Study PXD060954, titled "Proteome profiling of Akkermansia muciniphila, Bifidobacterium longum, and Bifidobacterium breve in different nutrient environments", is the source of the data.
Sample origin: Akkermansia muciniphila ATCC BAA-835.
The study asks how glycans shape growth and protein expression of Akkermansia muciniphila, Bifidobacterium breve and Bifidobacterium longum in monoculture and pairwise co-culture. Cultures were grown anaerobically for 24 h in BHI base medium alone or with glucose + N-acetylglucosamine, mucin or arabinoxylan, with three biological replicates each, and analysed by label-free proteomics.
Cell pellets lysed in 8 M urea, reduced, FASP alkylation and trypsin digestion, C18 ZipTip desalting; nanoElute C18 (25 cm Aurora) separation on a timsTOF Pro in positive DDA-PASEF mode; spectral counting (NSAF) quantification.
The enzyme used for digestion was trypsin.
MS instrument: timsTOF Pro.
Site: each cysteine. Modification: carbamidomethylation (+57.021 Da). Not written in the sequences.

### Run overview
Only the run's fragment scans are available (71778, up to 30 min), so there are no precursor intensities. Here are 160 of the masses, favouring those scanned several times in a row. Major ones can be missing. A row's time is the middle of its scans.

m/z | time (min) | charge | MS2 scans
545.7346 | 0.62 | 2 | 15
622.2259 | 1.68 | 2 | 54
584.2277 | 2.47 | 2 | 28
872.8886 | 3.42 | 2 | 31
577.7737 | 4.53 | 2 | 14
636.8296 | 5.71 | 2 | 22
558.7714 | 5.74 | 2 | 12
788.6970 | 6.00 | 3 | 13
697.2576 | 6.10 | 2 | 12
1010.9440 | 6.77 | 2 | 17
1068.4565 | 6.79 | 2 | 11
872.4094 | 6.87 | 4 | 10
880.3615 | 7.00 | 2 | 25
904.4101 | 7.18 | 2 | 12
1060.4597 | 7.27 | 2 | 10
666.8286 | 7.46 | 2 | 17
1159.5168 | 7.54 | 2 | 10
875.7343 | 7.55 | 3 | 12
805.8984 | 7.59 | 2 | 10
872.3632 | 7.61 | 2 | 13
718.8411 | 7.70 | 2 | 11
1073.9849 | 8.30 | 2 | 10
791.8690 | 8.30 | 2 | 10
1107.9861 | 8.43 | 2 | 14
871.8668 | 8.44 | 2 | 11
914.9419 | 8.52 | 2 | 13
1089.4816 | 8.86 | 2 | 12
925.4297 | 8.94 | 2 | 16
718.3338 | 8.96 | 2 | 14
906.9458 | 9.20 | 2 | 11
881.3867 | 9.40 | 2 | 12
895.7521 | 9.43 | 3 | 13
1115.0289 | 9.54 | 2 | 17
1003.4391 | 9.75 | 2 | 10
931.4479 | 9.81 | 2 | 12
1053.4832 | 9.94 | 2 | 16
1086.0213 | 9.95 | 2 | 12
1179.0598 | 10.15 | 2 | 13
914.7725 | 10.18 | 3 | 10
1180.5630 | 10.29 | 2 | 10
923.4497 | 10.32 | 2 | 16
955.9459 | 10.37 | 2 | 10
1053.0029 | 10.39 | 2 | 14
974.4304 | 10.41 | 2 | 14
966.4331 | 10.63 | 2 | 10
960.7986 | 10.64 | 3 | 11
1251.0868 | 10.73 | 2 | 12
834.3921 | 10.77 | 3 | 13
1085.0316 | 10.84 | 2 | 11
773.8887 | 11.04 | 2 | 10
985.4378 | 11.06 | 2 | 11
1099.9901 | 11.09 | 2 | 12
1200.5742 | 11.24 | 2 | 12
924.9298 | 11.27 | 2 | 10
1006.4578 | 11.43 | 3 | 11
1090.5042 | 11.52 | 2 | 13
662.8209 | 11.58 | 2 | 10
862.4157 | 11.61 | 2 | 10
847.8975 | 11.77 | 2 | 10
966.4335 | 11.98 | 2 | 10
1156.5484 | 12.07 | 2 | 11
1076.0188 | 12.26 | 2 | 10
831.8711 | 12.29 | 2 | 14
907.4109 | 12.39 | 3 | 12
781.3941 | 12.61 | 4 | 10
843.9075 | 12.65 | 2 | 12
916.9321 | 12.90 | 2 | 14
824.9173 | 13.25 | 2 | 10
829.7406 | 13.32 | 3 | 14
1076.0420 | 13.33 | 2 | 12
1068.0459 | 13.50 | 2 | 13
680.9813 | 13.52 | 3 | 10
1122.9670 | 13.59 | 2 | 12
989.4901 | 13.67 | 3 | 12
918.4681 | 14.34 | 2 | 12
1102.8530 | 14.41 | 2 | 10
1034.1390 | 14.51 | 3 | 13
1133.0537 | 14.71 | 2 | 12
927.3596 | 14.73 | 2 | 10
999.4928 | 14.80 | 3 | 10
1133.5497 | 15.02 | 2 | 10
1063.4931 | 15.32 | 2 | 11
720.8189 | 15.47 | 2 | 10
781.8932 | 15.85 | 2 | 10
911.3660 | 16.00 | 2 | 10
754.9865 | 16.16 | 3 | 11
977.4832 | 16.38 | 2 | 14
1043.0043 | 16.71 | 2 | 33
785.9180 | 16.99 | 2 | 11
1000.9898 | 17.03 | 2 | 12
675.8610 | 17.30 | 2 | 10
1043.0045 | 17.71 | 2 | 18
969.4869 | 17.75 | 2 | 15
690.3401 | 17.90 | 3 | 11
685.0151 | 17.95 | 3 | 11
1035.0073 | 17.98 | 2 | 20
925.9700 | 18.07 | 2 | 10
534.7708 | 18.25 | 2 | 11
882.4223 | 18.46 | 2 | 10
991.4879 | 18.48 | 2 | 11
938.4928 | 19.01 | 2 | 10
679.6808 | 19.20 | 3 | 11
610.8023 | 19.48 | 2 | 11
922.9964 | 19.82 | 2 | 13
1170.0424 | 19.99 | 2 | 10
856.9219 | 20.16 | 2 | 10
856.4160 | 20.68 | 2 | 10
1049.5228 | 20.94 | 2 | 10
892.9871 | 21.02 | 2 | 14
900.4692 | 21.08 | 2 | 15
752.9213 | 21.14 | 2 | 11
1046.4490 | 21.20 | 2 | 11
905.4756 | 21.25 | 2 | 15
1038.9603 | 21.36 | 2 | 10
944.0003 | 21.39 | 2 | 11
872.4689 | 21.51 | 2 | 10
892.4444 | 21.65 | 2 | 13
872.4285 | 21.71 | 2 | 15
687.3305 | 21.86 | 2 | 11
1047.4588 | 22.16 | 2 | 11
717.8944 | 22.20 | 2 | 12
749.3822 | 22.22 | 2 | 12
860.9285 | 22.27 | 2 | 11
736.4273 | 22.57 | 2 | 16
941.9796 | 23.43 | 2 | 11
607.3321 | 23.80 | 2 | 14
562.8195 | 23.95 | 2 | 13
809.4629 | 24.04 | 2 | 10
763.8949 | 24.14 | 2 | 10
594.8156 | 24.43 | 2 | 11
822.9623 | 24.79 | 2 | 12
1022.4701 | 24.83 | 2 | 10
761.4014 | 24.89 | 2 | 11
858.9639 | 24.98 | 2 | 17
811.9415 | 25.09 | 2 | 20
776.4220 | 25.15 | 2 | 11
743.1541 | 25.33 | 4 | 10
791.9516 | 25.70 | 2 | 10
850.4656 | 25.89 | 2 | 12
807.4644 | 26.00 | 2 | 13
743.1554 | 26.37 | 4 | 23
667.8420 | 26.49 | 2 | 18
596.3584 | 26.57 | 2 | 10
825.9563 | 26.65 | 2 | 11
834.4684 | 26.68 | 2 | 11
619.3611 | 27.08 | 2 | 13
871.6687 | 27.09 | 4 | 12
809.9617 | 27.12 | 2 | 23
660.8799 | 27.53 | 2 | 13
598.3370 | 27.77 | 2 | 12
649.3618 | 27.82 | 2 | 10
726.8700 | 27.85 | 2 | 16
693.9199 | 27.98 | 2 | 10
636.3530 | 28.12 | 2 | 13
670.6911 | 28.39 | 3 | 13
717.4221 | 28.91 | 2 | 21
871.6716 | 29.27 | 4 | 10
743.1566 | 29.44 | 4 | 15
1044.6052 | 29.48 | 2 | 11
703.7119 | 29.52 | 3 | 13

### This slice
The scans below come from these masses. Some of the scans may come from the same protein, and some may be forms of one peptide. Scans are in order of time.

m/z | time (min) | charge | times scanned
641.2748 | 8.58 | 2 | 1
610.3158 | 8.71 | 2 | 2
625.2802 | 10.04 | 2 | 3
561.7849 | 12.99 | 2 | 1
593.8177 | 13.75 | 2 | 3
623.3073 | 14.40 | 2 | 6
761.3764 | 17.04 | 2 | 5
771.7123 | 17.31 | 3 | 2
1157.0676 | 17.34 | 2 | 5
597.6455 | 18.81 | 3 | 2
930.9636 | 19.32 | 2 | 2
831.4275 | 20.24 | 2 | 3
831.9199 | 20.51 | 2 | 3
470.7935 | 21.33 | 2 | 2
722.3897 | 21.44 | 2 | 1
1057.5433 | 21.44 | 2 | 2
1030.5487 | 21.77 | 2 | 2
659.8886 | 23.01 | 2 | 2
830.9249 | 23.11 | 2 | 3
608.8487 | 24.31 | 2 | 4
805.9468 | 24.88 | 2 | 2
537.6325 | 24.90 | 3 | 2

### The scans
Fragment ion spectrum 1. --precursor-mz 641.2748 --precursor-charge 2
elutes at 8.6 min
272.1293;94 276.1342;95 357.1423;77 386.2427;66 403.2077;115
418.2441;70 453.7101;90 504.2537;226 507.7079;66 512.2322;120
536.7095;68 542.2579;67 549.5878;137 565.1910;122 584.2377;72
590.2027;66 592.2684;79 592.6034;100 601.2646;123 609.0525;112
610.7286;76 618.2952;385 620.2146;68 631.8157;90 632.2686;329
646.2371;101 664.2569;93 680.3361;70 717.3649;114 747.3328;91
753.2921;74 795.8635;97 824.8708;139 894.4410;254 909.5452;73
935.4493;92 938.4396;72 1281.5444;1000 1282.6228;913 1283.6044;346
Identified fragments:
| m/z | ion |
|---|---|
| 403.21 | y_3+ |
| 504.25 | y_4+ |
| 565.19 | b_5+ |
| 601.26 | y_5-NH3+ |
| 618.30 | y_5+ |
| 632.27 | p-H2O++ |
| 646.24 | b_6-H2O+ |
| 664.26 | b_6+ |
| 717.36 | y_6+ |
| 935.45 | y_7+ |
| 1281.54 | p+ |
Candidate: SDGSW(diox)VNTNNR
Est. probability: 0.90
Not ruled out: none
Source protein: Cycloartenol synthase-like protein (Amuc_0525, B2UNZ3)

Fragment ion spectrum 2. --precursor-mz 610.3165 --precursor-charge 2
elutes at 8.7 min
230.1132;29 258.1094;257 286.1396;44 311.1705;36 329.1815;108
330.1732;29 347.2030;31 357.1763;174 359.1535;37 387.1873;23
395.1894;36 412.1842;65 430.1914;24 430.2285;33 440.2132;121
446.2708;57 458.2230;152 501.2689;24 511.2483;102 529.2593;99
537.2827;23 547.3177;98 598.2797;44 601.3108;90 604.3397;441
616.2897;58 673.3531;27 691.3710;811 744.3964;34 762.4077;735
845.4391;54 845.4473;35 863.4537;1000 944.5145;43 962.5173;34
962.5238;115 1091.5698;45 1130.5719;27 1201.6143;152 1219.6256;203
Identified fragments:
| m/z | ion |
|---|---|
| 230.11 | a_3+ |
| 258.11 | b_3+ |
| 286.14 | GEV internal |
| 329.18 | a_4+ |
| 330.17 | y_3-NH3+ |
| 347.20 | y_3+ |
| 357.18 | b_4+ |
| 387.19 | GEVT internal |
| 430.23 | a_5+ |
| 440.21 | b_5-H2O+ |
| 446.27 | y_4+ |
| 458.22 | b_5+ |
| 501.27 | a_6+ |
| 511.25 | b_6-H2O+ |
| 529.26 | b_6+ |
| 537.28 | y_11-H2O++ |
| 547.32 | y_5+ |
| 598.28 | b_7-H2O+ |
| 601.31 | p-H2O++ |
| 604.34 | y_6+ |
| 616.29 | b_7+ |
| 691.37 | y_7+ |
| 744.40 | y_8-H2O+ |
| 762.41 | y_8+ |
| 845.45 | y_9-H2O+ |
| 863.45 | y_9+ |
| 944.51 | y_10-H2O+ |
| 962.52 | y_10+ |
| 1091.57 | y_11+ |
| 1130.57 | y_12-H2O+ |
| 1219.63 | p+ |
Candidate: AGEVTASGTVTAR
Est. probability: 0.99
Not ruled out: none
Source protein: TPR repeat-containing protein (Amuc_1776, B2UMN8)

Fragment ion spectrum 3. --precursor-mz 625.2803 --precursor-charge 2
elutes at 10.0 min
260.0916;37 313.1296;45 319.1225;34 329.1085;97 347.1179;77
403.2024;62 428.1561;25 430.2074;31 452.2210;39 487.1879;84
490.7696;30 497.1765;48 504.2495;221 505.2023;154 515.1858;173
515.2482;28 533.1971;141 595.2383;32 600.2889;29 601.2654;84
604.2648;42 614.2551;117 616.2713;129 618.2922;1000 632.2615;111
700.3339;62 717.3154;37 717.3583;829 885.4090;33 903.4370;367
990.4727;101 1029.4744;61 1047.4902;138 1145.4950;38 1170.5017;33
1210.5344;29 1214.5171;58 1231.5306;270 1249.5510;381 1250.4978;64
Compared with scan 1, the neutral mass is about 31.99 Da lighter. The peaks in common include that scan's y_3+, y_4+, y_5+ and y_6+. Moved by the same mass: scan 1's b_5+ to 533.20, b_6+ to 632.26.
Identified fragments:
| m/z | ion |
|---|---|
| 319.12 | a_4+ |
| 329.11 | b_4-H2O+ |
| 347.12 | b_4+ |
| 403.20 | y_3+ |
| 430.21 | GSWV internal |
| 452.22 | y_7++ |
| 504.25 | y_4+ |
| 505.20 | a_5+ |
| 515.19 | b_5-H2O+ |
| 515.25 | y_9-H2O++ |
| 533.20 | b_5+ |
| 601.27 | y_5-NH3+ |
| 604.26 | a_6+ |
| 614.26 | b_6-H2O+ |
| 616.27 | p-H2O++ |
| 618.29 | y_5+ |
| 632.26 | b_6+ |
| 700.33 | y_6-NH3+ |
| 717.36 | y_6+ |
| 903.44 | y_7+ |
| 990.47 | y_8+ |
| 1029.47 | y_9-H2O+ |
| 1047.49 | y_9+ |
| 1145.50 | y_10-NH3+ |
| 1249.55 | p+ |
Candidate: SDGSWVNTNNR
Est. probability: 0.99
Not ruled out: none
Source protein: Cycloartenol synthase-like protein (Amuc_0525, B2UNZ3)

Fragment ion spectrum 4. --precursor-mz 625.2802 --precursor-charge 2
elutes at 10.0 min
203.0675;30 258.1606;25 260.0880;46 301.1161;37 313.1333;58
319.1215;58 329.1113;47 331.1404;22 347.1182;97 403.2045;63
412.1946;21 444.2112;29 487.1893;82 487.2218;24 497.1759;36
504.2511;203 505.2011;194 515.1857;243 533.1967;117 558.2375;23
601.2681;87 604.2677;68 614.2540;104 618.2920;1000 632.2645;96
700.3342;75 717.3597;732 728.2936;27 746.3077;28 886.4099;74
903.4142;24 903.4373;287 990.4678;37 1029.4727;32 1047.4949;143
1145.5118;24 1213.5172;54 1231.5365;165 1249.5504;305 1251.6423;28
Same precursor as scan 3 and at about the same time. The peaks in common include that scan's b_6+, y_3+, y_4+, y_5+, y_6+, y_7+, y_8+ and y_9+.
Identified fragments:
| m/z | ion |
|---|---|
| 203.07 | b_2+ |
| 260.09 | b_3+ |
| 319.12 | a_4+ |
| 329.11 | b_4-H2O+ |
| 331.14 | GSW internal |
| 347.12 | b_4+ |
| 403.20 | y_3+ |
| 487.22 | y_4-NH3+ |
| 504.25 | y_4+ |
| 505.20 | a_5+ |
| 515.19 | b_5-H2O+ |
| 533.20 | b_5+ |
| 601.27 | y_5-NH3+ |
| 604.27 | a_6+ |
| 614.25 | b_6-H2O+ |
| 618.29 | y_5+ |
| 632.26 | b_6+ |
| 700.33 | y_6-NH3+ |
| 717.36 | y_6+ |
| 728.29 | b_7-H2O+ |
| 746.31 | b_7+ |
| 886.41 | y_7-NH3+ |
| 903.44 | y_7+ |
| 990.47 | y_8+ |
| 1029.47 | y_9-H2O+ |
| 1047.49 | y_9+ |
| 1249.55 | p+ |
Candidate: SDGSWVNTNNR
Est. probability: 0.99
Not ruled out: none
Source protein: Cycloartenol synthase-like protein (Amuc_0525, B2UNZ3)

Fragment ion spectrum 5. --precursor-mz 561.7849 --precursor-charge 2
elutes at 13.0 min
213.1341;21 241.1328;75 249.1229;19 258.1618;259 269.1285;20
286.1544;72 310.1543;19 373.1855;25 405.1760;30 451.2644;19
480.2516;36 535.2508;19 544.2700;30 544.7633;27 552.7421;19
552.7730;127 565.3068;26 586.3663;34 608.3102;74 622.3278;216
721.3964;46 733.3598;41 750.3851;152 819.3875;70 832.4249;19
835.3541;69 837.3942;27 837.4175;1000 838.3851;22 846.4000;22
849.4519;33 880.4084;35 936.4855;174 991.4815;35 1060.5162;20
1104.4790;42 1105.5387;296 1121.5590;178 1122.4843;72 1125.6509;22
Identified fragments:
| m/z | ion |
|---|---|
| 258.16 | a_2+ |
| 286.15 | b_2+ |
| 373.19 | b_3+ |
| 451.26 | y_3+ |
| 565.31 | y_4+ |
| 622.33 | y_5+ |
| 733.36 | y_6-NH3+ |
| 750.39 | y_6+ |
| 837.42 | y_7+ |
| 936.49 | y_8+ |
Candidate: WVSQGNYIR
Est. probability: 0.99
Not ruled out: none
Source protein: TPR repeat-containing protein (Amuc_1776, B2UMN8)

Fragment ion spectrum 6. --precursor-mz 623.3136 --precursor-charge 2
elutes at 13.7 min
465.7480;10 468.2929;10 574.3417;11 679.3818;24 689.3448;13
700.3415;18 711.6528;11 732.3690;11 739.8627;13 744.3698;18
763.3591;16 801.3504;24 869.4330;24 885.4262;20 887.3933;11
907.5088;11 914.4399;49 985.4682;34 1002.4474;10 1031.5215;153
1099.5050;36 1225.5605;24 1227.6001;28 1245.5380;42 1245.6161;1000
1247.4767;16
Identified fragments:
| m/z | ion |
|---|---|
| 689.34 | y_6+ |
| 801.35 | b_6+ |
| 914.44 | b_7+ |
| 985.47 | b_8+ |
| 1031.52 | y_8+ |
| 1099.51 | b_9+ |
| 1245.62 | p+ |
Candidate: VDWRDELANK
Est. probability: 0.99
Not ruled out: none
Source protein: Cycloartenol synthase-like protein (Amuc_0525, B2UNZ3)

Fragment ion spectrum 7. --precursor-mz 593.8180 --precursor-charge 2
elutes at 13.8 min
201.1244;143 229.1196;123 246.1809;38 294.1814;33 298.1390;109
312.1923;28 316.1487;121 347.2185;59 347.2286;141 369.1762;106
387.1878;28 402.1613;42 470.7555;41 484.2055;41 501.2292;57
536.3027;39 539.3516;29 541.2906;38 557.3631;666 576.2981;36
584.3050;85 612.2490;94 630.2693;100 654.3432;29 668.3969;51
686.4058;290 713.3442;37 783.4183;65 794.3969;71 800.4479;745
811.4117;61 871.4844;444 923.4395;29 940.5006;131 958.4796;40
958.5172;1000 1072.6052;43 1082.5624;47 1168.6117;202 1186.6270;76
Identified fragments:
| m/z | ion |
|---|---|
| 201.12 | a_2+ |
| 229.12 | b_2+ |
| 246.18 | y_2+ |
| 294.18 | PIT-H2O internal |
| 298.14 | b_3-H2O+ |
| 312.19 | PIT internal |
| 316.15 | b_3+ |
| 347.23 | y_3+ |
| 369.18 | b_4-H2O+ |
| 387.19 | b_4+ |
| 402.16 | SANE internal |
| 470.76 | y_9-H2O++ |
| 484.21 | b_5-NH3+ |
| 501.23 | b_5+ |
| 536.30 | y_10++ |
| 539.35 | y_5-H2O+ |
| 557.36 | y_5+ |
| 630.27 | b_6+ |
| 668.40 | y_6-H2O+ |
| 686.41 | y_6+ |
| 783.42 | y_7-NH3+ |
| 800.45 | y_7+ |
| 871.48 | y_8+ |
| 923.44 | b_9-H2O+ |
| 940.50 | y_9-H2O+ |
| 958.52 | y_9+ |
| 1186.63 | p+ |
Candidate: DLSANEPITVK
Est. probability: 0.99
Not ruled out: none
Source protein: TPR repeat-containing protein (Amuc_1776, B2UMN8)

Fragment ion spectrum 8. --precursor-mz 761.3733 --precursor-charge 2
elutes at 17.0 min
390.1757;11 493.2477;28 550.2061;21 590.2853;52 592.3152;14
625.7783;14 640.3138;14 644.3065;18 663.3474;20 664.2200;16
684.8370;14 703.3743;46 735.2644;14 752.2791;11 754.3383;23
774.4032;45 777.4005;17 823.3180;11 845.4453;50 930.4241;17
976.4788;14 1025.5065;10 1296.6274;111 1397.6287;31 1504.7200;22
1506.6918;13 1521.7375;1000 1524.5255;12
Identified fragments:
| m/z | ion |
|---|---|
| 493.25 | y_4+ |
| 592.32 | y_5+ |
| 644.31 | b_7+ |
| 663.35 | y_6+ |
| 777.40 | y_7+ |
| 930.42 | b_10+ |
| 1025.51 | y_9+ |
| 1296.63 | y_12+ |
| 1521.74 | p+ |
Candidate: PGAPSSFTNAVGNFR
Est. probability: 0.90
Not ruled out: none
Source protein: TPR repeat-containing protein (Amuc_1776, B2UMN8)

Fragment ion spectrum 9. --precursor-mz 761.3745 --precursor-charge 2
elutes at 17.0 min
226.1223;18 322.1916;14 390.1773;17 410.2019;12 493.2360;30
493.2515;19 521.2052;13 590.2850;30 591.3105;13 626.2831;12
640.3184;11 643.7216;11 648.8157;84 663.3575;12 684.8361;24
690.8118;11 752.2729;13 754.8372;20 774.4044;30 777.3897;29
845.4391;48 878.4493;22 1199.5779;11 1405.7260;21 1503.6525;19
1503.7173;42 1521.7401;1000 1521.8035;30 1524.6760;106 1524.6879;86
The same precursor as scan 8 and at about the same time. Recurring here: that scan's y_4+, y_6+ and y_7+.
Identified fragments:
| m/z | ion |
|---|---|
| 226.12 | b_3+ |
| 322.19 | y_2+ |
| 410.20 | b_5+ |
| 493.25 | y_4+ |
| 626.28 | b_7-H2O+ |
| 640.32 | y_12-NH3++ |
| 648.82 | y_12++ |
| 663.36 | y_6+ |
| 777.39 | y_7+ |
| 878.45 | y_8+ |
| 1199.58 | y_11+ |
| 1521.74 | p+ |
Candidate: PGAPSSFTNAVGNFR
Est. probability: 0.90
Not ruled out: none
Source protein: TPR repeat-containing protein (Amuc_1776, B2UMN8)

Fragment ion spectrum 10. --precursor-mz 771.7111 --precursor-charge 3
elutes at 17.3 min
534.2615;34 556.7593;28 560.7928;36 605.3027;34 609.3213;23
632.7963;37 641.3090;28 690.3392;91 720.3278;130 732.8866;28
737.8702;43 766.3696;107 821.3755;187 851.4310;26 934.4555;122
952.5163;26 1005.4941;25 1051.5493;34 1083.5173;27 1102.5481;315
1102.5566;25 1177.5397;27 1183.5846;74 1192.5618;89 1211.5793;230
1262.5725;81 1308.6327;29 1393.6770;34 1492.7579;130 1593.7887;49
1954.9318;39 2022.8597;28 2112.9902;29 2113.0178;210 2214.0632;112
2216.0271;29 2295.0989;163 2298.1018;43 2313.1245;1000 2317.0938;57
Identified fragments:
| m/z | ion |
|---|---|
| 534.26 | y_4+ |
| 605.30 | y_5+ |
| 690.34 | b_14++ |
| 720.33 | y_6+ |
| 737.87 | b_15-H2O++ |
| 821.38 | y_7+ |
| 934.46 | y_8+ |
| 1005.49 | y_9+ |
| 1051.55 | b_11+ |
| 1102.56 | y_10+ |
| 1183.58 | a_12+ |
| 1211.58 | b_12+ |
| 1262.57 | y_11+ |
| 1308.63 | b_13+ |
| 1492.76 | b_15+ |
| 1593.79 | b_16+ |
| 1954.93 | y_18+ |
| 2113.02 | y_20+ |
| 2214.06 | y_21+ |
| 2313.12 | p+ |
Candidate: VTGTGNIHSIACPALTDASNWK
Est. probability: 0.99
Not ruled out: none
Source protein: TPR repeat-containing protein (Amuc_1776, B2UMN8)

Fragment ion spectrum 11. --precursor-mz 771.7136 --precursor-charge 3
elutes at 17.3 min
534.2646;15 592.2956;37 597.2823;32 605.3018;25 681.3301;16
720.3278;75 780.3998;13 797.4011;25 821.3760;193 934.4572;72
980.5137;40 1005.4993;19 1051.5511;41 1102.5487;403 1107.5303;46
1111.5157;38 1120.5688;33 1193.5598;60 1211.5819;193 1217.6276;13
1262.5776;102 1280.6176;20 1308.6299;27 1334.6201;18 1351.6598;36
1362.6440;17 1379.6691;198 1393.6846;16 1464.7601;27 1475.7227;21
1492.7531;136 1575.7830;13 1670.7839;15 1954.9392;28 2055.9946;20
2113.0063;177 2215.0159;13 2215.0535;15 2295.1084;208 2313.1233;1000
Same precursor as scan 10 and at about the same time. Recurring here: scan 10's y_6+, y_7+, y_8+, y_9+, y_10+, y_11+, y_18+ and y_20+.
Identified fragments:
| m/z | ion |
|---|---|
| 534.26 | y_4+ |
| 597.28 | b_12-H2O++ |
| 605.30 | y_5+ |
| 681.33 | b_14-H2O++ |
| 720.33 | y_6+ |
| 780.40 | b_8+ |
| 797.40 | b_16++ |
| 821.38 | y_7+ |
| 934.46 | y_8+ |
| 980.51 | b_10+ |
| 1005.50 | y_9+ |
| 1051.55 | b_11+ |
| 1102.55 | y_10+ |
| 1107.53 | y_21++ |
| 1193.56 | b_12-H2O+ |
| 1211.58 | b_12+ |
| 1262.58 | y_11+ |
| 1308.63 | b_13+ |
| 1362.64 | b_14-NH3+ |
| 1379.67 | b_14+ |
| 1464.76 | a_15+ |
| 1475.72 | b_15-NH3+ |
| 1492.75 | b_15+ |
| 1575.78 | b_16-H2O+ |
| 1670.78 | y_15+ |
| 1954.94 | y_18+ |
| 2055.99 | y_19+ |
| 2113.01 | y_20+ |
| 2313.12 | p+ |
Candidate: VTGTGNIHSIACPALTDASNWK
Est. probability: 0.99
Not ruled out: none
Source protein: TPR repeat-containing protein (Amuc_1776, B2UMN8)

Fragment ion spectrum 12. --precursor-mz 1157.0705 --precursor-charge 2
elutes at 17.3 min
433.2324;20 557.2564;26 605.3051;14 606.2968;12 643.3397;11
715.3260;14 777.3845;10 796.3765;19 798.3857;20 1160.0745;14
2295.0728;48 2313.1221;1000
Identified fragments:
| m/z | ion |
|---|---|
| 605.31 | y_5+ |
| 606.30 | b_12++ |
| 643.34 | b_7+ |
| 2313.12 | p+ |
Candidate: VTGTGNIHSIACPALTDASNWK
Est. probability: 0.60
Not ruled out: none
Source protein: TPR repeat-containing protein (Amuc_1776, B2UMN8), if the peptide is right

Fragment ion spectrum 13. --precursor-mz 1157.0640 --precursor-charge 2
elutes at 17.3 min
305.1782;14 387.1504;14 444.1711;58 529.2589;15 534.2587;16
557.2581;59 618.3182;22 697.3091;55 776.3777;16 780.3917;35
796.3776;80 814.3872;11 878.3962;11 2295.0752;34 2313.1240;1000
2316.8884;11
Identified fragments:
| m/z | ion |
|---|---|
| 534.26 | y_4+ |
| 780.39 | b_8+ |
| 2313.12 | p+ |
Candidate: VTGTGNIHSIACPALTDASNWK
Est. probability: 0.60
Not ruled out: none
Source protein: TPR repeat-containing protein (Amuc_1776, B2UMN8), if the peptide is right

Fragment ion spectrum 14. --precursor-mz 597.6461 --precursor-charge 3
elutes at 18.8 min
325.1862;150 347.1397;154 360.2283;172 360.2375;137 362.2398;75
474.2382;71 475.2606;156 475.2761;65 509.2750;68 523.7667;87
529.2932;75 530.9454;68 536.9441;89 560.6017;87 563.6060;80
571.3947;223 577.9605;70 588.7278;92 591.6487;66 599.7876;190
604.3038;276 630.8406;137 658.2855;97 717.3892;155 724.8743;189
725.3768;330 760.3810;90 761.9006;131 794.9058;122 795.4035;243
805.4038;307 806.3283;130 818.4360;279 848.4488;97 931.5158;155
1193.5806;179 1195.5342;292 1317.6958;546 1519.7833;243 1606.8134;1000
Identified fragments:
| m/z | ion |
|---|---|
| 325.19 | b_4-H2O+ |
| 347.14 | SAMG internal |
| 360.24 | y_3+ |
| 474.24 | b_5+ |
| 475.26 | y_4+ |
| 591.65 | p-H2O+++ |
| 604.30 | y_5+ |
| 630.84 | y_11++ |
| 717.39 | y_6+ |
| 724.87 | y_13++ |
| 725.38 | y_13++ isotope |
| 760.38 | y_14++ |
| 794.91 | y_15-H2O++ |
| 795.40 | y_15-NH3++ |
| 818.44 | y_7+ |
| 931.52 | y_8+ |
| 1317.70 | y_12+ |
| 1519.78 | y_14+ |
| 1606.81 | y_15+ |
Candidate: ALSAMGIDTLTLEN(deam)GRK
Est. probability: 0.90
Not ruled out: none
Source protein: Cycloartenol synthase-like protein (Amuc_0525, B2UNZ3)

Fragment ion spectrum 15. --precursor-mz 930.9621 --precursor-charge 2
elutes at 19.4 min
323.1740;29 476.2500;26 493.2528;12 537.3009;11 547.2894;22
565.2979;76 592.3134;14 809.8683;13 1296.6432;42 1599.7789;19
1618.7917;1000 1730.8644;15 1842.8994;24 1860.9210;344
Compared with scan 8, the neutral mass is about 339.18 Da heavier. Recurring here: that scan's y_4+, y_5+ and y_12+.
Identified fragments:
| m/z | ion |
|---|---|
| 323.17 | PPGA internal |
| 476.25 | b_5-H2O+ |
| 493.25 | y_4+ |
| 537.30 | a_6+ |
| 547.29 | b_6-H2O+ |
| 565.30 | b_6+ |
| 592.31 | y_5+ |
| 1296.64 | y_12+ |
| 1618.79 | y_16+ |
| 1860.92 | p+ |
Candidate: ELPPGAPSSFTNAVGNFR
Est. probability: 0.60
Not ruled out: none
Source protein: TPR repeat-containing protein (Amuc_1776, B2UMN8), if the peptide is right

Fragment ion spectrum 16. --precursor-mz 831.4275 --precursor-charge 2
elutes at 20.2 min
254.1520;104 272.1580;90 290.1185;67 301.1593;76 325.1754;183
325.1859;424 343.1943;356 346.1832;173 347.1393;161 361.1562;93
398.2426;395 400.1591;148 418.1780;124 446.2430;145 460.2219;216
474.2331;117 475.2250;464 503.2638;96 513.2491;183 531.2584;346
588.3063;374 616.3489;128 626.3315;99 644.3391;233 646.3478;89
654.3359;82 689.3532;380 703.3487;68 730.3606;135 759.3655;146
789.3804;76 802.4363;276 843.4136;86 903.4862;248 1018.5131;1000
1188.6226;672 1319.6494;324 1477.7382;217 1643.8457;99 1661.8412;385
Relative to scan 14, the neutral mass is about 129.08 Da lighter. Recurring here: scan 14's b_5+. Moved by the same mass: that scan's y_4+ to 346.18 (y_3+ here), y_5+ to 475.23 (y_4+ here), y_6+ to 588.31 (y_5+ here), y_7+ to 689.35 (y_6+ here), y_8+ to 802.44 (y_7+ here).
Identified fragments:
| m/z | ion |
|---|---|
| 254.15 | b_3-H2O+ |
| 272.16 | b_3+ |
| 325.19 | b_4-H2O+ |
| 343.19 | b_4+ |
| 346.18 | y_3+ |
| 446.24 | a_5+ |
| 474.23 | b_5+ |
| 475.23 | y_4+ |
| 503.26 | a_6+ |
| 513.25 | b_6-H2O+ |
| 531.26 | b_6+ |
| 588.31 | y_5+ |
| 616.35 | a_7+ |
| 626.33 | b_7-H2O+ |
| 644.34 | b_7+ |
| 689.35 | y_6+ |
| 730.36 | y_14-H2O++ |
| 759.37 | b_8+ |
| 802.44 | y_7+ |
| 903.49 | y_8+ |
| 1018.51 | y_9+ |
| 1188.62 | y_11+ |
| 1319.65 | y_12+ |
| 1477.74 | y_14+ |
| 1661.84 | p+ |
Candidate: ALSAMGIDTLTLENGR
Est. probability: 0.99
Not ruled out: none
Source protein: Cycloartenol synthase-like protein (Amuc_0525, B2UNZ3)

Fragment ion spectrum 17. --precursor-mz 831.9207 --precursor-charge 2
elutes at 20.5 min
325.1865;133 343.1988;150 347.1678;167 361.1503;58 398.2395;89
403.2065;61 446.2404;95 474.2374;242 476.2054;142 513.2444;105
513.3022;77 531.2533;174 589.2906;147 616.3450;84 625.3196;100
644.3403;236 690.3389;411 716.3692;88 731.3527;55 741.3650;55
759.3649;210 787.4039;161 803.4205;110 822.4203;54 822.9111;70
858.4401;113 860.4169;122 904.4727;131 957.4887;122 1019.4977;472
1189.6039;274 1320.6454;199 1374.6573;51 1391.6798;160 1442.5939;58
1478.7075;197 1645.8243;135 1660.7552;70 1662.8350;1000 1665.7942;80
Relative to scan 16, the neutral mass is about 0.99 Da heavier. Shared peaks include scan 16's b_4+, b_5+, b_6+, b_7+ and b_8+. Moved by the same mass: scan 16's y_3+ to 347.17, y_4+ to 476.21, y_5+ to 589.29, y_6+ to 690.34, y_7+ to 803.42.
Identified fragments:
| m/z | ion |
|---|---|
| 325.19 | b_4-H2O+ |
| 343.20 | b_4+ |
| 347.17 | y_3+ |
| 446.24 | a_5+ |
| 474.24 | b_5+ |
| 476.21 | y_4+ |
| 513.24 | b_6-H2O+ |
| 531.25 | b_6+ |
| 589.29 | y_5+ |
| 616.35 | a_7+ |
| 644.34 | b_7+ |
| 690.34 | y_6+ |
| 731.35 | y_14-NH3++ |
| 741.37 | b_8-H2O+ |
| 759.36 | b_8+ |
| 787.40 | y_15-H2O++ |
| 803.42 | y_7+ |
| 822.91 | p-H2O++ |
| 860.42 | b_9+ |
| 904.47 | y_8+ |
| 1019.50 | y_9+ |
| 1189.60 | y_11+ |
| 1320.65 | y_12+ |
| 1374.66 | y_13-NH3+ |
| 1391.68 | y_13+ |
| 1478.71 | y_14+ |
| 1662.84 | p+ |
Candidate: ALSAMGIDTLTLEN(deam)GR
Est. probability: 0.95
Not ruled out: none
Source protein: Cycloartenol synthase-like protein (Amuc_0525, B2UNZ3)

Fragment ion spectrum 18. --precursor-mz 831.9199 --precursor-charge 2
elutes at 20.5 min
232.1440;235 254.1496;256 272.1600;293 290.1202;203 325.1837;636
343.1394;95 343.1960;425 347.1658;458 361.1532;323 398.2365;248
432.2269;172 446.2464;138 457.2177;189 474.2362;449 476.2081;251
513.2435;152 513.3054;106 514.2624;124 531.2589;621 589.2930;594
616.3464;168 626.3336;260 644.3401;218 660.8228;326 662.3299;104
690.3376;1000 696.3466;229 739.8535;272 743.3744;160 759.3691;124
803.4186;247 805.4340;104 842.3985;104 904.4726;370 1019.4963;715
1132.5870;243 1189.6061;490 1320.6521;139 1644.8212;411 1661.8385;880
The same precursor as scan 17 and at about the same time. The peaks in common include that scan's y_4+, y_5+, y_6+, y_7+, y_8+, y_9+, y_11+ and y_12+.
Identified fragments:
| m/z | ion |
|---|---|
| 232.14 | y_2+ |
| 254.15 | b_3-H2O+ |
| 272.16 | b_3+ |
| 325.18 | b_4-H2O+ |
| 343.20 | b_4+ |
| 347.17 | y_3+ |
| 474.24 | b_5+ |
| 476.21 | y_4+ |
| 513.24 | b_6-H2O+ |
| 531.26 | b_6+ |
| 589.29 | y_5+ |
| 616.35 | a_7+ |
| 626.33 | b_7-H2O+ |
| 644.34 | b_7+ |
| 660.82 | y_12++ |
| 690.34 | y_6+ |
| 696.35 | y_13++ |
| 739.85 | y_14++ |
| 759.37 | b_8+ |
| 803.42 | y_7+ |
| 842.40 | b_9-H2O+ |
| 904.47 | y_8+ |
| 1019.50 | y_9+ |
| 1132.59 | y_10+ |
| 1189.61 | y_11+ |
| 1320.65 | y_12+ |
Candidate: ALSAMGIDTLTLEN(deam)GR
Est. probability: 0.98
Not ruled out: none
Source protein: Cycloartenol synthase-like protein (Amuc_0525, B2UNZ3)

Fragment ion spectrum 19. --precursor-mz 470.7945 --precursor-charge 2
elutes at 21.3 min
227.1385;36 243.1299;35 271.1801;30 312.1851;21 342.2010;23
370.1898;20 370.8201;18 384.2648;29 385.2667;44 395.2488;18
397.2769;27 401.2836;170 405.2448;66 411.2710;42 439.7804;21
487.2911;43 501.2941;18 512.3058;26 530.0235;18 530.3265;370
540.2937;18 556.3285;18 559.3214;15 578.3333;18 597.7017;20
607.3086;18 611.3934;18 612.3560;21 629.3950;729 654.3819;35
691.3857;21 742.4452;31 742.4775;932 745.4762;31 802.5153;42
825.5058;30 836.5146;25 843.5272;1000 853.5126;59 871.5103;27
Identified fragments:
| m/z | ion |
|---|---|
| 312.19 | b_3+ |
| 342.20 | LVE internal |
| 401.28 | y_3+ |
| 512.31 | a_5+ |
| 530.33 | y_4+ |
| 540.29 | b_5+ |
| 629.40 | y_5+ |
| 742.48 | y_6+ |
| 825.51 | y_7-H2O+ |
| 843.53 | y_7+ |
Candidate: PTLVELLR
Est. probability: 0.99
Not ruled out: none
Source protein: TPR repeat-containing protein (Amuc_1776, B2UMN8)

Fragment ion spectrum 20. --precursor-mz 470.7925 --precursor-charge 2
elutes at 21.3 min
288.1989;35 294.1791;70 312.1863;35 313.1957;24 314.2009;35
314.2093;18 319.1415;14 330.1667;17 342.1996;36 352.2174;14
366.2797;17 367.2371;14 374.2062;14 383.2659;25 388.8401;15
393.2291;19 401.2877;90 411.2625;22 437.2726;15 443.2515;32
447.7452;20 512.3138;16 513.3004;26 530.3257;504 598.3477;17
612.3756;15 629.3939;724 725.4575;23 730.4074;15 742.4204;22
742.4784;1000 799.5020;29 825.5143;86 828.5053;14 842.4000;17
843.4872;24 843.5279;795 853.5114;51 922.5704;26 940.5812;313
Same precursor as scan 19 and at about the same time. The peaks in common include scan 19's b_3+, y_3+, y_4+, y_5+, y_6+ and y_7+.
Identified fragments:
| m/z | ion |
|---|---|
| 288.20 | y_2+ |
| 294.18 | b_3-H2O+ |
| 312.19 | b_3+ |
| 342.20 | LVE internal |
| 383.27 | a_4+ |
| 401.29 | y_3+ |
| 411.26 | b_4+ |
| 512.31 | y_4-H2O+ |
| 513.30 | y_4-NH3+ |
| 530.33 | y_4+ |
| 612.38 | y_5-NH3+ |
| 629.39 | y_5+ |
| 725.46 | y_6-NH3+ |
| 742.48 | y_6+ |
| 825.51 | y_7-H2O+ |
| 843.53 | y_7+ |
| 940.58 | p+ |
Candidate: PTLVELLR
Est. probability: 0.99
Not ruled out: none
Source protein: TPR repeat-containing protein (Amuc_1776, B2UMN8)

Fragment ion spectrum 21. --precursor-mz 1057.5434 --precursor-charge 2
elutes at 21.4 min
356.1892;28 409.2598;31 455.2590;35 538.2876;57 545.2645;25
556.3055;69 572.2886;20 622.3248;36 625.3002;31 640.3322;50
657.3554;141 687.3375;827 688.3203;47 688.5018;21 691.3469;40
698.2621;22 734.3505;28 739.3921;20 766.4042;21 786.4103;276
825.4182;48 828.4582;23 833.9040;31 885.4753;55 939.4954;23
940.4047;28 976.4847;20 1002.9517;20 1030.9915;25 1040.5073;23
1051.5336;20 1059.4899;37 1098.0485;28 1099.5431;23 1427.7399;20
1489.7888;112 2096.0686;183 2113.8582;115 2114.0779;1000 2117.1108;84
Identified fragments:
| m/z | ion |
|---|---|
| 356.19 | b_3+ |
| 455.26 | b_4+ |
| 538.29 | b_5-H2O+ |
| 556.31 | b_5+ |
| 640.33 | b_6-NH3+ |
| 657.36 | b_6+ |
| 687.34 | y_6+ |
| 786.41 | y_7+ |
| 825.42 | b_7-H2O+ |
| 885.48 | y_8+ |
| 939.50 | b_8-NH3+ |
| 1427.74 | b_13+ |
| 2114.08 | p+ |
Candidate: QQVVTTWLSDAVVPGEQTR
Est. probability: 0.90
Not ruled out: none
Source protein: TPR repeat-containing protein (Amuc_1776, B2UMN8)

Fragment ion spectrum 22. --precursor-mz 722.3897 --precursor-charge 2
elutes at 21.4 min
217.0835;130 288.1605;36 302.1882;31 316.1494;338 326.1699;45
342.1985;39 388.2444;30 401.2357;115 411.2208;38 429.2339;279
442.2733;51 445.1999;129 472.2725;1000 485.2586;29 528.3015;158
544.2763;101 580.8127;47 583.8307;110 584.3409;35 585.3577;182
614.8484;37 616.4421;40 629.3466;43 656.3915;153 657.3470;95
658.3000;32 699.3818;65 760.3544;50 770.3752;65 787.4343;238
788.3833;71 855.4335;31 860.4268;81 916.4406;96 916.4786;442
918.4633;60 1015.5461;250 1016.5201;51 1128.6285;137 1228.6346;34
Identified fragments:
| m/z | ion |
|---|---|
| 217.08 | b_2+ |
| 316.15 | b_3+ |
| 326.17 | PEV internal |
| 342.20 | EVL internal |
| 401.24 | a_4+ |
| 411.22 | b_4-H2O+ |
| 429.23 | b_4+ |
| 472.27 | y_4+ |
| 528.30 | b_5+ |
| 585.36 | y_5+ |
| 629.35 | a_6+ |
| 656.39 | y_6+ |
| 657.35 | b_6+ |
| 770.38 | b_7-H2O+ |
| 787.43 | y_7+ |
| 788.38 | b_7+ |
| 916.48 | y_8+ |
| 1015.55 | y_9+ |
| 1128.63 | y_10+ |
Candidate: SEVLVEMAIPEVK
Est. probability: 0.99
Not ruled out: none
Source protein: TPR repeat-containing protein (Amuc_1776, B2UMN8)

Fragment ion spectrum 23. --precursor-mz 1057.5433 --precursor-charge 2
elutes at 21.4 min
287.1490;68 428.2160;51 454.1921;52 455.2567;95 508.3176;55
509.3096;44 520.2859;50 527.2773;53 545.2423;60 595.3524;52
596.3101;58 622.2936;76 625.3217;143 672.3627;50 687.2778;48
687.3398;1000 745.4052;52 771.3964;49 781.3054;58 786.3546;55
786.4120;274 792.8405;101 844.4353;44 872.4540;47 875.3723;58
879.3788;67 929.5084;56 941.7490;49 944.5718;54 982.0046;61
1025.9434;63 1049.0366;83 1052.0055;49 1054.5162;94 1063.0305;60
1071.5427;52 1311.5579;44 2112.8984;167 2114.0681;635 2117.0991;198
Same precursor as scan 21 and at about the same time. Recurring here: scan 21's b_4+, y_6+ and y_7+.
Identified fragments:
| m/z | ion |
|---|---|
| 455.26 | b_4+ |
| 527.28 | y_10-H2O++ |
| 687.34 | y_6+ |
| 771.40 | y_14-NH3++ |
| 786.41 | y_7+ |
| 1049.04 | p-NH3++ |
| 1054.52 | y_10-NH3+ |
| 1071.54 | y_10+ |
Candidate: QQVVTTWLSDAVVPGEQTR
Est. probability: 0.55
Not ruled out: none
Source protein: TPR repeat-containing protein (Amuc_1776, B2UMN8), if the peptide is right

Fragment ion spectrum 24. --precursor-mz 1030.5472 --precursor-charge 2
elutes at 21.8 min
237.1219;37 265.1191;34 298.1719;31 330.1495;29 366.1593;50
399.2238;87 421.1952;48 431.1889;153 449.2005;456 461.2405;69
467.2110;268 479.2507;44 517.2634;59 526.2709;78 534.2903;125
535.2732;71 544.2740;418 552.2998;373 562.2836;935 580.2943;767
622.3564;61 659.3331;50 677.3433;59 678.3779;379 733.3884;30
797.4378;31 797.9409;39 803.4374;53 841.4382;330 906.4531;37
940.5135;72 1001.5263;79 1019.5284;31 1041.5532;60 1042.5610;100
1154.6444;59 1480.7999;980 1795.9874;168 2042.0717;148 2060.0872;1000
Identified fragments:
| m/z | ion |
|---|---|
| 237.12 | a_2+ |
| 265.12 | b_2+ |
| 366.16 | b_3+ |
| 449.20 | b_4-H2O+ |
| 461.24 | TVYP internal |
| 467.21 | b_4+ |
| 479.25 | YTTL internal |
| 552.30 | a_5+ |
| 562.28 | b_5-H2O+ |
| 580.29 | b_5+ |
| 659.33 | b_6-H2O+ |
| 677.34 | b_6+ |
| 678.38 | y_6+ |
| 797.44 | y_14++ |
| 797.94 | y_14++ isotope |
| 841.44 | y_7+ |
| 906.45 | b_8+ |
| 940.51 | y_8+ |
| 1001.53 | b_9-H2O+ |
| 1019.53 | b_9+ |
| 1041.55 | y_9+ |
| 1154.64 | y_10+ |
| 1480.80 | y_13+ |
| 1795.99 | y_16+ |
| 2060.09 | p+ |
Candidate: TYTTLPQTLTVYPYSAIK
Est. probability: 0.99
Not ruled out: none
Source protein: TPR repeat-containing protein (Amuc_1776, B2UMN8)

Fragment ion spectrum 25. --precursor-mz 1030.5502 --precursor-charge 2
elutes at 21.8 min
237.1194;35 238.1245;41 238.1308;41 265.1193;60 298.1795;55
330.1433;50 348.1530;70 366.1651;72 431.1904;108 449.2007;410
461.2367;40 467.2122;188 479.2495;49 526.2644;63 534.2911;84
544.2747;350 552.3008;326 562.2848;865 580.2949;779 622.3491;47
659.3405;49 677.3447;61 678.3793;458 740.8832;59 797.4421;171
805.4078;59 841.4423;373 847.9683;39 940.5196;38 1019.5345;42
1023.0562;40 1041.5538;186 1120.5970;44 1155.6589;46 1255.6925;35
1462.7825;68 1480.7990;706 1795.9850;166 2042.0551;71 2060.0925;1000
Same precursor as scan 24 and at about the same time. The peaks in common include that scan's b_9+, y_6+, y_7+, y_8+, y_9+, y_13+, y_14++ and y_16+.
Identified fragments:
| m/z | ion |
|---|---|
| 237.12 | a_2+ |
| 265.12 | b_2+ |
| 348.15 | b_3-H2O+ |
| 366.17 | b_3+ |
| 449.20 | b_4-H2O+ |
| 461.24 | TVYP internal |
| 467.21 | b_4+ |
| 479.25 | YTTL internal |
| 552.30 | a_5+ |
| 562.28 | b_5-H2O+ |
| 580.29 | b_5+ |
| 659.34 | b_6-H2O+ |
| 677.34 | b_6+ |
| 678.38 | y_6+ |
| 797.44 | y_14++ |
| 805.41 | b_7+ |
| 841.44 | y_7+ |
| 847.97 | y_15++ |
| 940.52 | y_8+ |
| 1019.53 | b_9+ |
| 1041.55 | y_9+ |
| 1120.60 | b_10+ |
| 1255.69 | y_11+ |
| 1462.78 | y_13-H2O+ |
| 1480.80 | y_13+ |
| 1795.99 | y_16+ |
| 2060.09 | p+ |
Candidate: TYTTLPQTLTVYPYSAIK
Est. probability: 0.99
Not ruled out: none
Source protein: TPR repeat-containing protein (Amuc_1776, B2UMN8)

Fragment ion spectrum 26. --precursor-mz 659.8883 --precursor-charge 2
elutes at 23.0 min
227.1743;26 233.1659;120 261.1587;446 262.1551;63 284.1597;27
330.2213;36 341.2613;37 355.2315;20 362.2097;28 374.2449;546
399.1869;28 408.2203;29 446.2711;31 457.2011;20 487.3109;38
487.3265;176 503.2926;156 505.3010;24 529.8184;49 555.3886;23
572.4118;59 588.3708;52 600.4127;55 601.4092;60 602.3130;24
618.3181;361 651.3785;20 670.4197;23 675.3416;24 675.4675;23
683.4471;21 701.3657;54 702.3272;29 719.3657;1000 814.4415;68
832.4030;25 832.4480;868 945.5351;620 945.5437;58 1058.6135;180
Identified fragments:
| m/z | ion |
|---|---|
| 227.17 | II internal |
| 233.17 | a_2+ |
| 261.16 | b_2+ |
| 374.24 | b_3+ |
| 408.22 | y_8-NH3++ |
| 446.27 | y_4+ |
| 487.33 | b_4+ |
| 503.29 | y_5+ |
| 529.82 | y_10++ |
| 572.41 | a_5+ |
| 600.41 | b_5+ |
| 618.32 | y_6+ |
| 651.38 | p-NH3++ |
| 683.45 | b_6-H2O+ |
| 719.37 | y_7+ |
| 814.44 | y_8-H2O+ |
| 832.45 | y_8+ |
| 945.54 | y_9+ |
| 1058.61 | y_10+ |
Candidate: LFIILTDGSIAR
Est. probability: 0.99
Not ruled out: none
Source protein: TPR repeat-containing protein (Amuc_1776, B2UMN8)

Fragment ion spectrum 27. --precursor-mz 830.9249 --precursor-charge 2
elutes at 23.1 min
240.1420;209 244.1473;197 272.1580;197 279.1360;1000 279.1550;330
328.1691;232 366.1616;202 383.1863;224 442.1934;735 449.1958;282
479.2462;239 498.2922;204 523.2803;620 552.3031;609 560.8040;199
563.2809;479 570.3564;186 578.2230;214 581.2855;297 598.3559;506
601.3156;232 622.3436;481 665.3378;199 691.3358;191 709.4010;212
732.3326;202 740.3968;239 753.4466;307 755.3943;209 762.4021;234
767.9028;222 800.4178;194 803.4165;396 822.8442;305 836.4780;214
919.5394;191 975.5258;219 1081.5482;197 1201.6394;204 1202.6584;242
Against scan 24, this peptide measures about 399.24 Da lighter. Recurring here: that scan's b_3+. Shifted by that mass: scan 24's y_6+ to 279.14 (y_2+ here), y_7+ to 442.19 (y_3+ here), y_10+ to 755.39 (y_6+ here), y_13+ to 1081.55 (y_9+ here).
Identified fragments:
| m/z | ion |
|---|---|
| 279.14 | y_2+ |
| 366.16 | b_3+ |
| 442.19 | y_3+ |
| 449.20 | b_4-H2O+ |
| 479.25 | YTTL internal |
| 755.39 | y_6+ |
| 1081.55 | y_9+ |
| 1201.64 | b_11-H2O+ |
Candidate: TYTTLPQTLTVYPY
Est. probability: 0.85
Not ruled out: none
Source protein: TPR repeat-containing protein (Amuc_1776, B2UMN8)

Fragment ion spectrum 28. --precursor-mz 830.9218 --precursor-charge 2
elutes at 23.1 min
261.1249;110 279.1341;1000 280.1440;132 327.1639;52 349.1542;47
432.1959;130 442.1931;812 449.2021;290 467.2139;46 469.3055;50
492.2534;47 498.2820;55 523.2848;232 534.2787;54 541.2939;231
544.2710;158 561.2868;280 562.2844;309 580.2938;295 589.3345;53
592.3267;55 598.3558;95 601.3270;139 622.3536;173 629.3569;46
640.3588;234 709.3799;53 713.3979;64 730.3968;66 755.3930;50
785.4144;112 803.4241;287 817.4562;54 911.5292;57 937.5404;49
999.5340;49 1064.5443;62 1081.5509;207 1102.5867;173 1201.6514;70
Same precursor as scan 27 and at about the same time. The peaks in common include that scan's y_2+, y_3+, y_6+ and y_9+.
Identified fragments:
| m/z | ion |
|---|---|
| 279.13 | y_2+ |
| 327.16 | PQT internal |
| 442.19 | y_3+ |
| 449.20 | b_4-H2O+ |
| 467.21 | b_4+ |
| 541.29 | PQTLT internal |
| 562.28 | b_5-H2O+ |
| 580.29 | b_5+ |
| 640.36 | PQTLTV internal |
| 755.39 | y_6+ |
| 1081.55 | y_9+ |
| 1102.59 | b_10-H2O+ |
| 1201.65 | b_11-H2O+ |
Candidate: TYTTLPQTLTVYPY
Est. probability: 0.90
Not ruled out: none
Source protein: TPR repeat-containing protein (Amuc_1776, B2UMN8)

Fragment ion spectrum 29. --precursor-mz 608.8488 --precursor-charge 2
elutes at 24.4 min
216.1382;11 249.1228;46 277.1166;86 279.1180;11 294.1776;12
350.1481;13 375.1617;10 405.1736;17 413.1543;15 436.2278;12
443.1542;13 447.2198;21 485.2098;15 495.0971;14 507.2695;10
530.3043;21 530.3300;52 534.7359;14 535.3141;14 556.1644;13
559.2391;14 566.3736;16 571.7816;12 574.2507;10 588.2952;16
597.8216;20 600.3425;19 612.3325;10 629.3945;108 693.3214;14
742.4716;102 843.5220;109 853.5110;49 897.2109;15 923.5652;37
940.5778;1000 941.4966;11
Relative to scan 19, this peptide measures about 276.11 Da heavier. Recurring here: that scan's y_4+, y_5+, y_6+ and y_7+. Moved by the same mass: scan 19's b_3+ to 588.30 (b_5+ here).
Identified fragments:
| m/z | ion |
|---|---|
| 249.12 | a_2+ |
| 277.12 | b_2+ |
| 530.33 | y_4+ |
| 535.31 | y_9++ |
| 588.30 | b_5+ |
| 600.34 | p-NH3++ |
| 629.39 | y_5+ |
| 742.47 | y_6+ |
| 843.52 | y_7+ |
| 923.57 | y_8-NH3+ |
| 940.58 | y_8+ |
Candidate: FEPTLVELLR
Est. probability: 0.99
Not ruled out: none
Source protein: TPR repeat-containing protein (Amuc_1776, B2UMN8)

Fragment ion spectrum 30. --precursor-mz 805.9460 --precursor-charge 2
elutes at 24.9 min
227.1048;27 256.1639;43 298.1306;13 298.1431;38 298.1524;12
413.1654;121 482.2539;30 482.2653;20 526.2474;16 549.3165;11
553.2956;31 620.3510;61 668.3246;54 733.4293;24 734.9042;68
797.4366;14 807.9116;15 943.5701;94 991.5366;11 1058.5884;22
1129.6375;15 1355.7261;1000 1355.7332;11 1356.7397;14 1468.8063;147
Identified fragments:
| m/z | ion |
|---|---|
| 256.16 | b_3+ |
| 413.17 | PEAD internal |
| 482.27 | b_5+ |
| 549.32 | y_4+ |
| 553.30 | b_6+ |
| 620.35 | y_5+ |
| 668.32 | b_7+ |
| 733.43 | y_6+ |
| 734.90 | y_13++ |
| 797.44 | p-NH3++ |
| 943.57 | y_8+ |
| 991.54 | b_10+ |
| 1058.59 | y_9+ |
| 1129.64 | y_10+ |
| 1355.73 | y_12+ |
| 1356.74 | y_12+ isotope |
| 1468.81 | y_13+ |
Candidate: AALPEADPLIANFIR
Est. probability: 0.99
Not ruled out: none
Source protein: TPR repeat-containing protein (Amuc_1776, B2UMN8)

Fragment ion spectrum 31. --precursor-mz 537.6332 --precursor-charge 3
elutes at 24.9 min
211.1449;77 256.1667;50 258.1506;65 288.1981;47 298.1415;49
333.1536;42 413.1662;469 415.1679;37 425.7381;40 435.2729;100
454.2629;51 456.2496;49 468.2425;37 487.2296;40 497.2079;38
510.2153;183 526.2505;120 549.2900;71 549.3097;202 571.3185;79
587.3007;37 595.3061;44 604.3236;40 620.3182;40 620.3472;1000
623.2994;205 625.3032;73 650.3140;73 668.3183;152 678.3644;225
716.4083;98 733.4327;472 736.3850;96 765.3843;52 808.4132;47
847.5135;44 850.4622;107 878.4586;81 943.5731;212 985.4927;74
Same neutral mass as scan 30, in a different charge state and at about the same time. Shared peaks include scan 30's b_3+, b_7+, y_4+, y_5+, y_6+ and y_8+.
Identified fragments:
| m/z | ion |
|---|---|
| 211.14 | LP internal |
| 256.17 | b_3+ |
| 288.20 | y_2+ |
| 333.15 | ANF internal |
| 413.17 | PEAD internal |
| 435.27 | y_3+ |
| 510.22 | PEADP internal |
| 549.31 | y_4+ |
| 620.35 | y_5+ |
| 623.30 | PEADPL internal |
| 650.31 | b_7-H2O+ |
| 668.32 | b_7+ |
| 678.36 | y_12++ |
| 716.41 | y_6-NH3+ |
| 733.43 | y_6+ |
| 765.38 | b_8+ |
| 850.46 | a_9+ |
| 878.46 | b_9+ |
| 943.57 | y_8+ |
Candidate: AALPEADPLIANFIR
Est. probability: 0.99
Not ruled out: none
Source protein: TPR repeat-containing protein (Amuc_1776, B2UMN8)

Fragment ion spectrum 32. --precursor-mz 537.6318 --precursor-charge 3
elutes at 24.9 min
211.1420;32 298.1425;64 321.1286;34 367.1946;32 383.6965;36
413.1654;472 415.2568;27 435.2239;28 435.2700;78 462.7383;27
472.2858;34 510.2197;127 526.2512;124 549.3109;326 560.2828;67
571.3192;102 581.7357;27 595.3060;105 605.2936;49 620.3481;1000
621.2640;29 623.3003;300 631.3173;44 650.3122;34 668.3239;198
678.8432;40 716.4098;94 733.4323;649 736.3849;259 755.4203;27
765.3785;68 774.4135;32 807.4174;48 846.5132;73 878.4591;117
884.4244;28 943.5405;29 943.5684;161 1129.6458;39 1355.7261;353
The same neutral mass as scan 30, at another charge and at about the same time. The peaks in common include scan 30's b_7+, y_4+, y_5+, y_6+, y_8+ and y_12+.
Identified fragments:
| m/z | ion |
|---|---|
| 211.14 | LP internal |
| 413.17 | PEAD internal |
| 435.27 | y_3+ |
| 472.29 | y_8++ |
| 510.22 | PEADP internal |
| 549.31 | y_4+ |
| 620.35 | y_5+ |
| 623.30 | PEADPL internal |
| 650.31 | b_7-H2O+ |
| 668.32 | b_7+ |
| 716.41 | y_6-NH3+ |
| 733.43 | y_6+ |
| 765.38 | b_8+ |
| 846.51 | y_7+ |
| 878.46 | b_9+ |
| 943.57 | y_8+ |
| 1355.73 | y_12+ |
Candidate: AALPEADPLIANFIR
Est. probability: 0.99
Not ruled out: none
Source protein: TPR repeat-containing protein (Amuc_1776, B2UMN8)

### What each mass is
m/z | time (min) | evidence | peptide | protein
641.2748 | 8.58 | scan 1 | SDGSW(diox)VNTNNR | Cycloartenol synthase-like protein (B2UNZ3)
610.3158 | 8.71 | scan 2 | AGEVTASGTVTAR | TPR repeat-containing protein (B2UMN8)
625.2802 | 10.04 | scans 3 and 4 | SDGSWVNTNNR | Cycloartenol synthase-like protein (B2UNZ3)
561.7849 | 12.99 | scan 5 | WVSQGNYIR | TPR repeat-containing protein (B2UMN8)
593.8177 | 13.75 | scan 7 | DLSANEPITVK | TPR repeat-containing protein (B2UMN8)
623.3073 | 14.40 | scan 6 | VDWRDELANK | Cycloartenol synthase-like protein (B2UNZ3)
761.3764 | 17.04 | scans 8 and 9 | PGAPSSFTNAVGNFR | TPR repeat-containing protein (B2UMN8)
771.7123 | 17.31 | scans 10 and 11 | VTGTGNIHSIACPALTDASNWK | TPR repeat-containing protein (B2UMN8)
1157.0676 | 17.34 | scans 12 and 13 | VTGTGNIHSIACPALTDASNWK (uncertain) | TPR repeat-containing protein (B2UMN8), if the peptide is right
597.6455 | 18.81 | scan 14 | ALSAMGIDTLTLEN(deam)GRK | Cycloartenol synthase-like protein (B2UNZ3)
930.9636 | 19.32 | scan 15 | ELPPGAPSSFTNAVGNFR (uncertain) | TPR repeat-containing protein (B2UMN8), if the peptide is right
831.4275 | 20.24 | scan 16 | ALSAMGIDTLTLENGR | Cycloartenol synthase-like protein (B2UNZ3)
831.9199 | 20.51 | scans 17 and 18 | ALSAMGIDTLTLEN(deam)GR | Cycloartenol synthase-like protein (B2UNZ3)
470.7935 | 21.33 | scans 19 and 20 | PTLVELLR | TPR repeat-containing protein (B2UMN8)
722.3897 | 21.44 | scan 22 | SEVLVEMAIPEVK | TPR repeat-containing protein (B2UMN8)
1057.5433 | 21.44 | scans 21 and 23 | QQVVTTWLSDAVVPGEQTR | TPR repeat-containing protein (B2UMN8)
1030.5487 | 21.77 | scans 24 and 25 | TYTTLPQTLTVYPYSAIK | TPR repeat-containing protein (B2UMN8)
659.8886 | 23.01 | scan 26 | LFIILTDGSIAR | TPR repeat-containing protein (B2UMN8)
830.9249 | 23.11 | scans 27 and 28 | TYTTLPQTLTVYPY | TPR repeat-containing protein (B2UMN8)
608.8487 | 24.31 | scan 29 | FEPTLVELLR | TPR repeat-containing protein (B2UMN8)
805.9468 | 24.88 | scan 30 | AALPEADPLIANFIR | TPR repeat-containing protein (B2UMN8)
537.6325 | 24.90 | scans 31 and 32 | AALPEADPLIANFIR | TPR repeat-containing protein (B2UMN8)

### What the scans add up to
- Scans 1, 3, 4, 6, 14, 16, 17 and 18: 4 peptides of Cycloartenol synthase-like protein (Amuc_0525, B2UNZ3). These scans cover residues 323-349 and 356-366 of its 392 residues.
- Scans 2, 5, 7, 8, 9, 10, 11, 19, 20, 21, 22, 24, 25, 26, 27, 28, 29, 30, 31 and 32: 13 peptides of TPR repeat-containing protein (Amuc_1776, B2UMN8). These scans cover residues 21-51, 65-73, 111-128, 188-197, 225-265, 273-287, 296-306 and 309-330 of its 804 residues. Scans 12, 13, 15 and 23 may belong here too.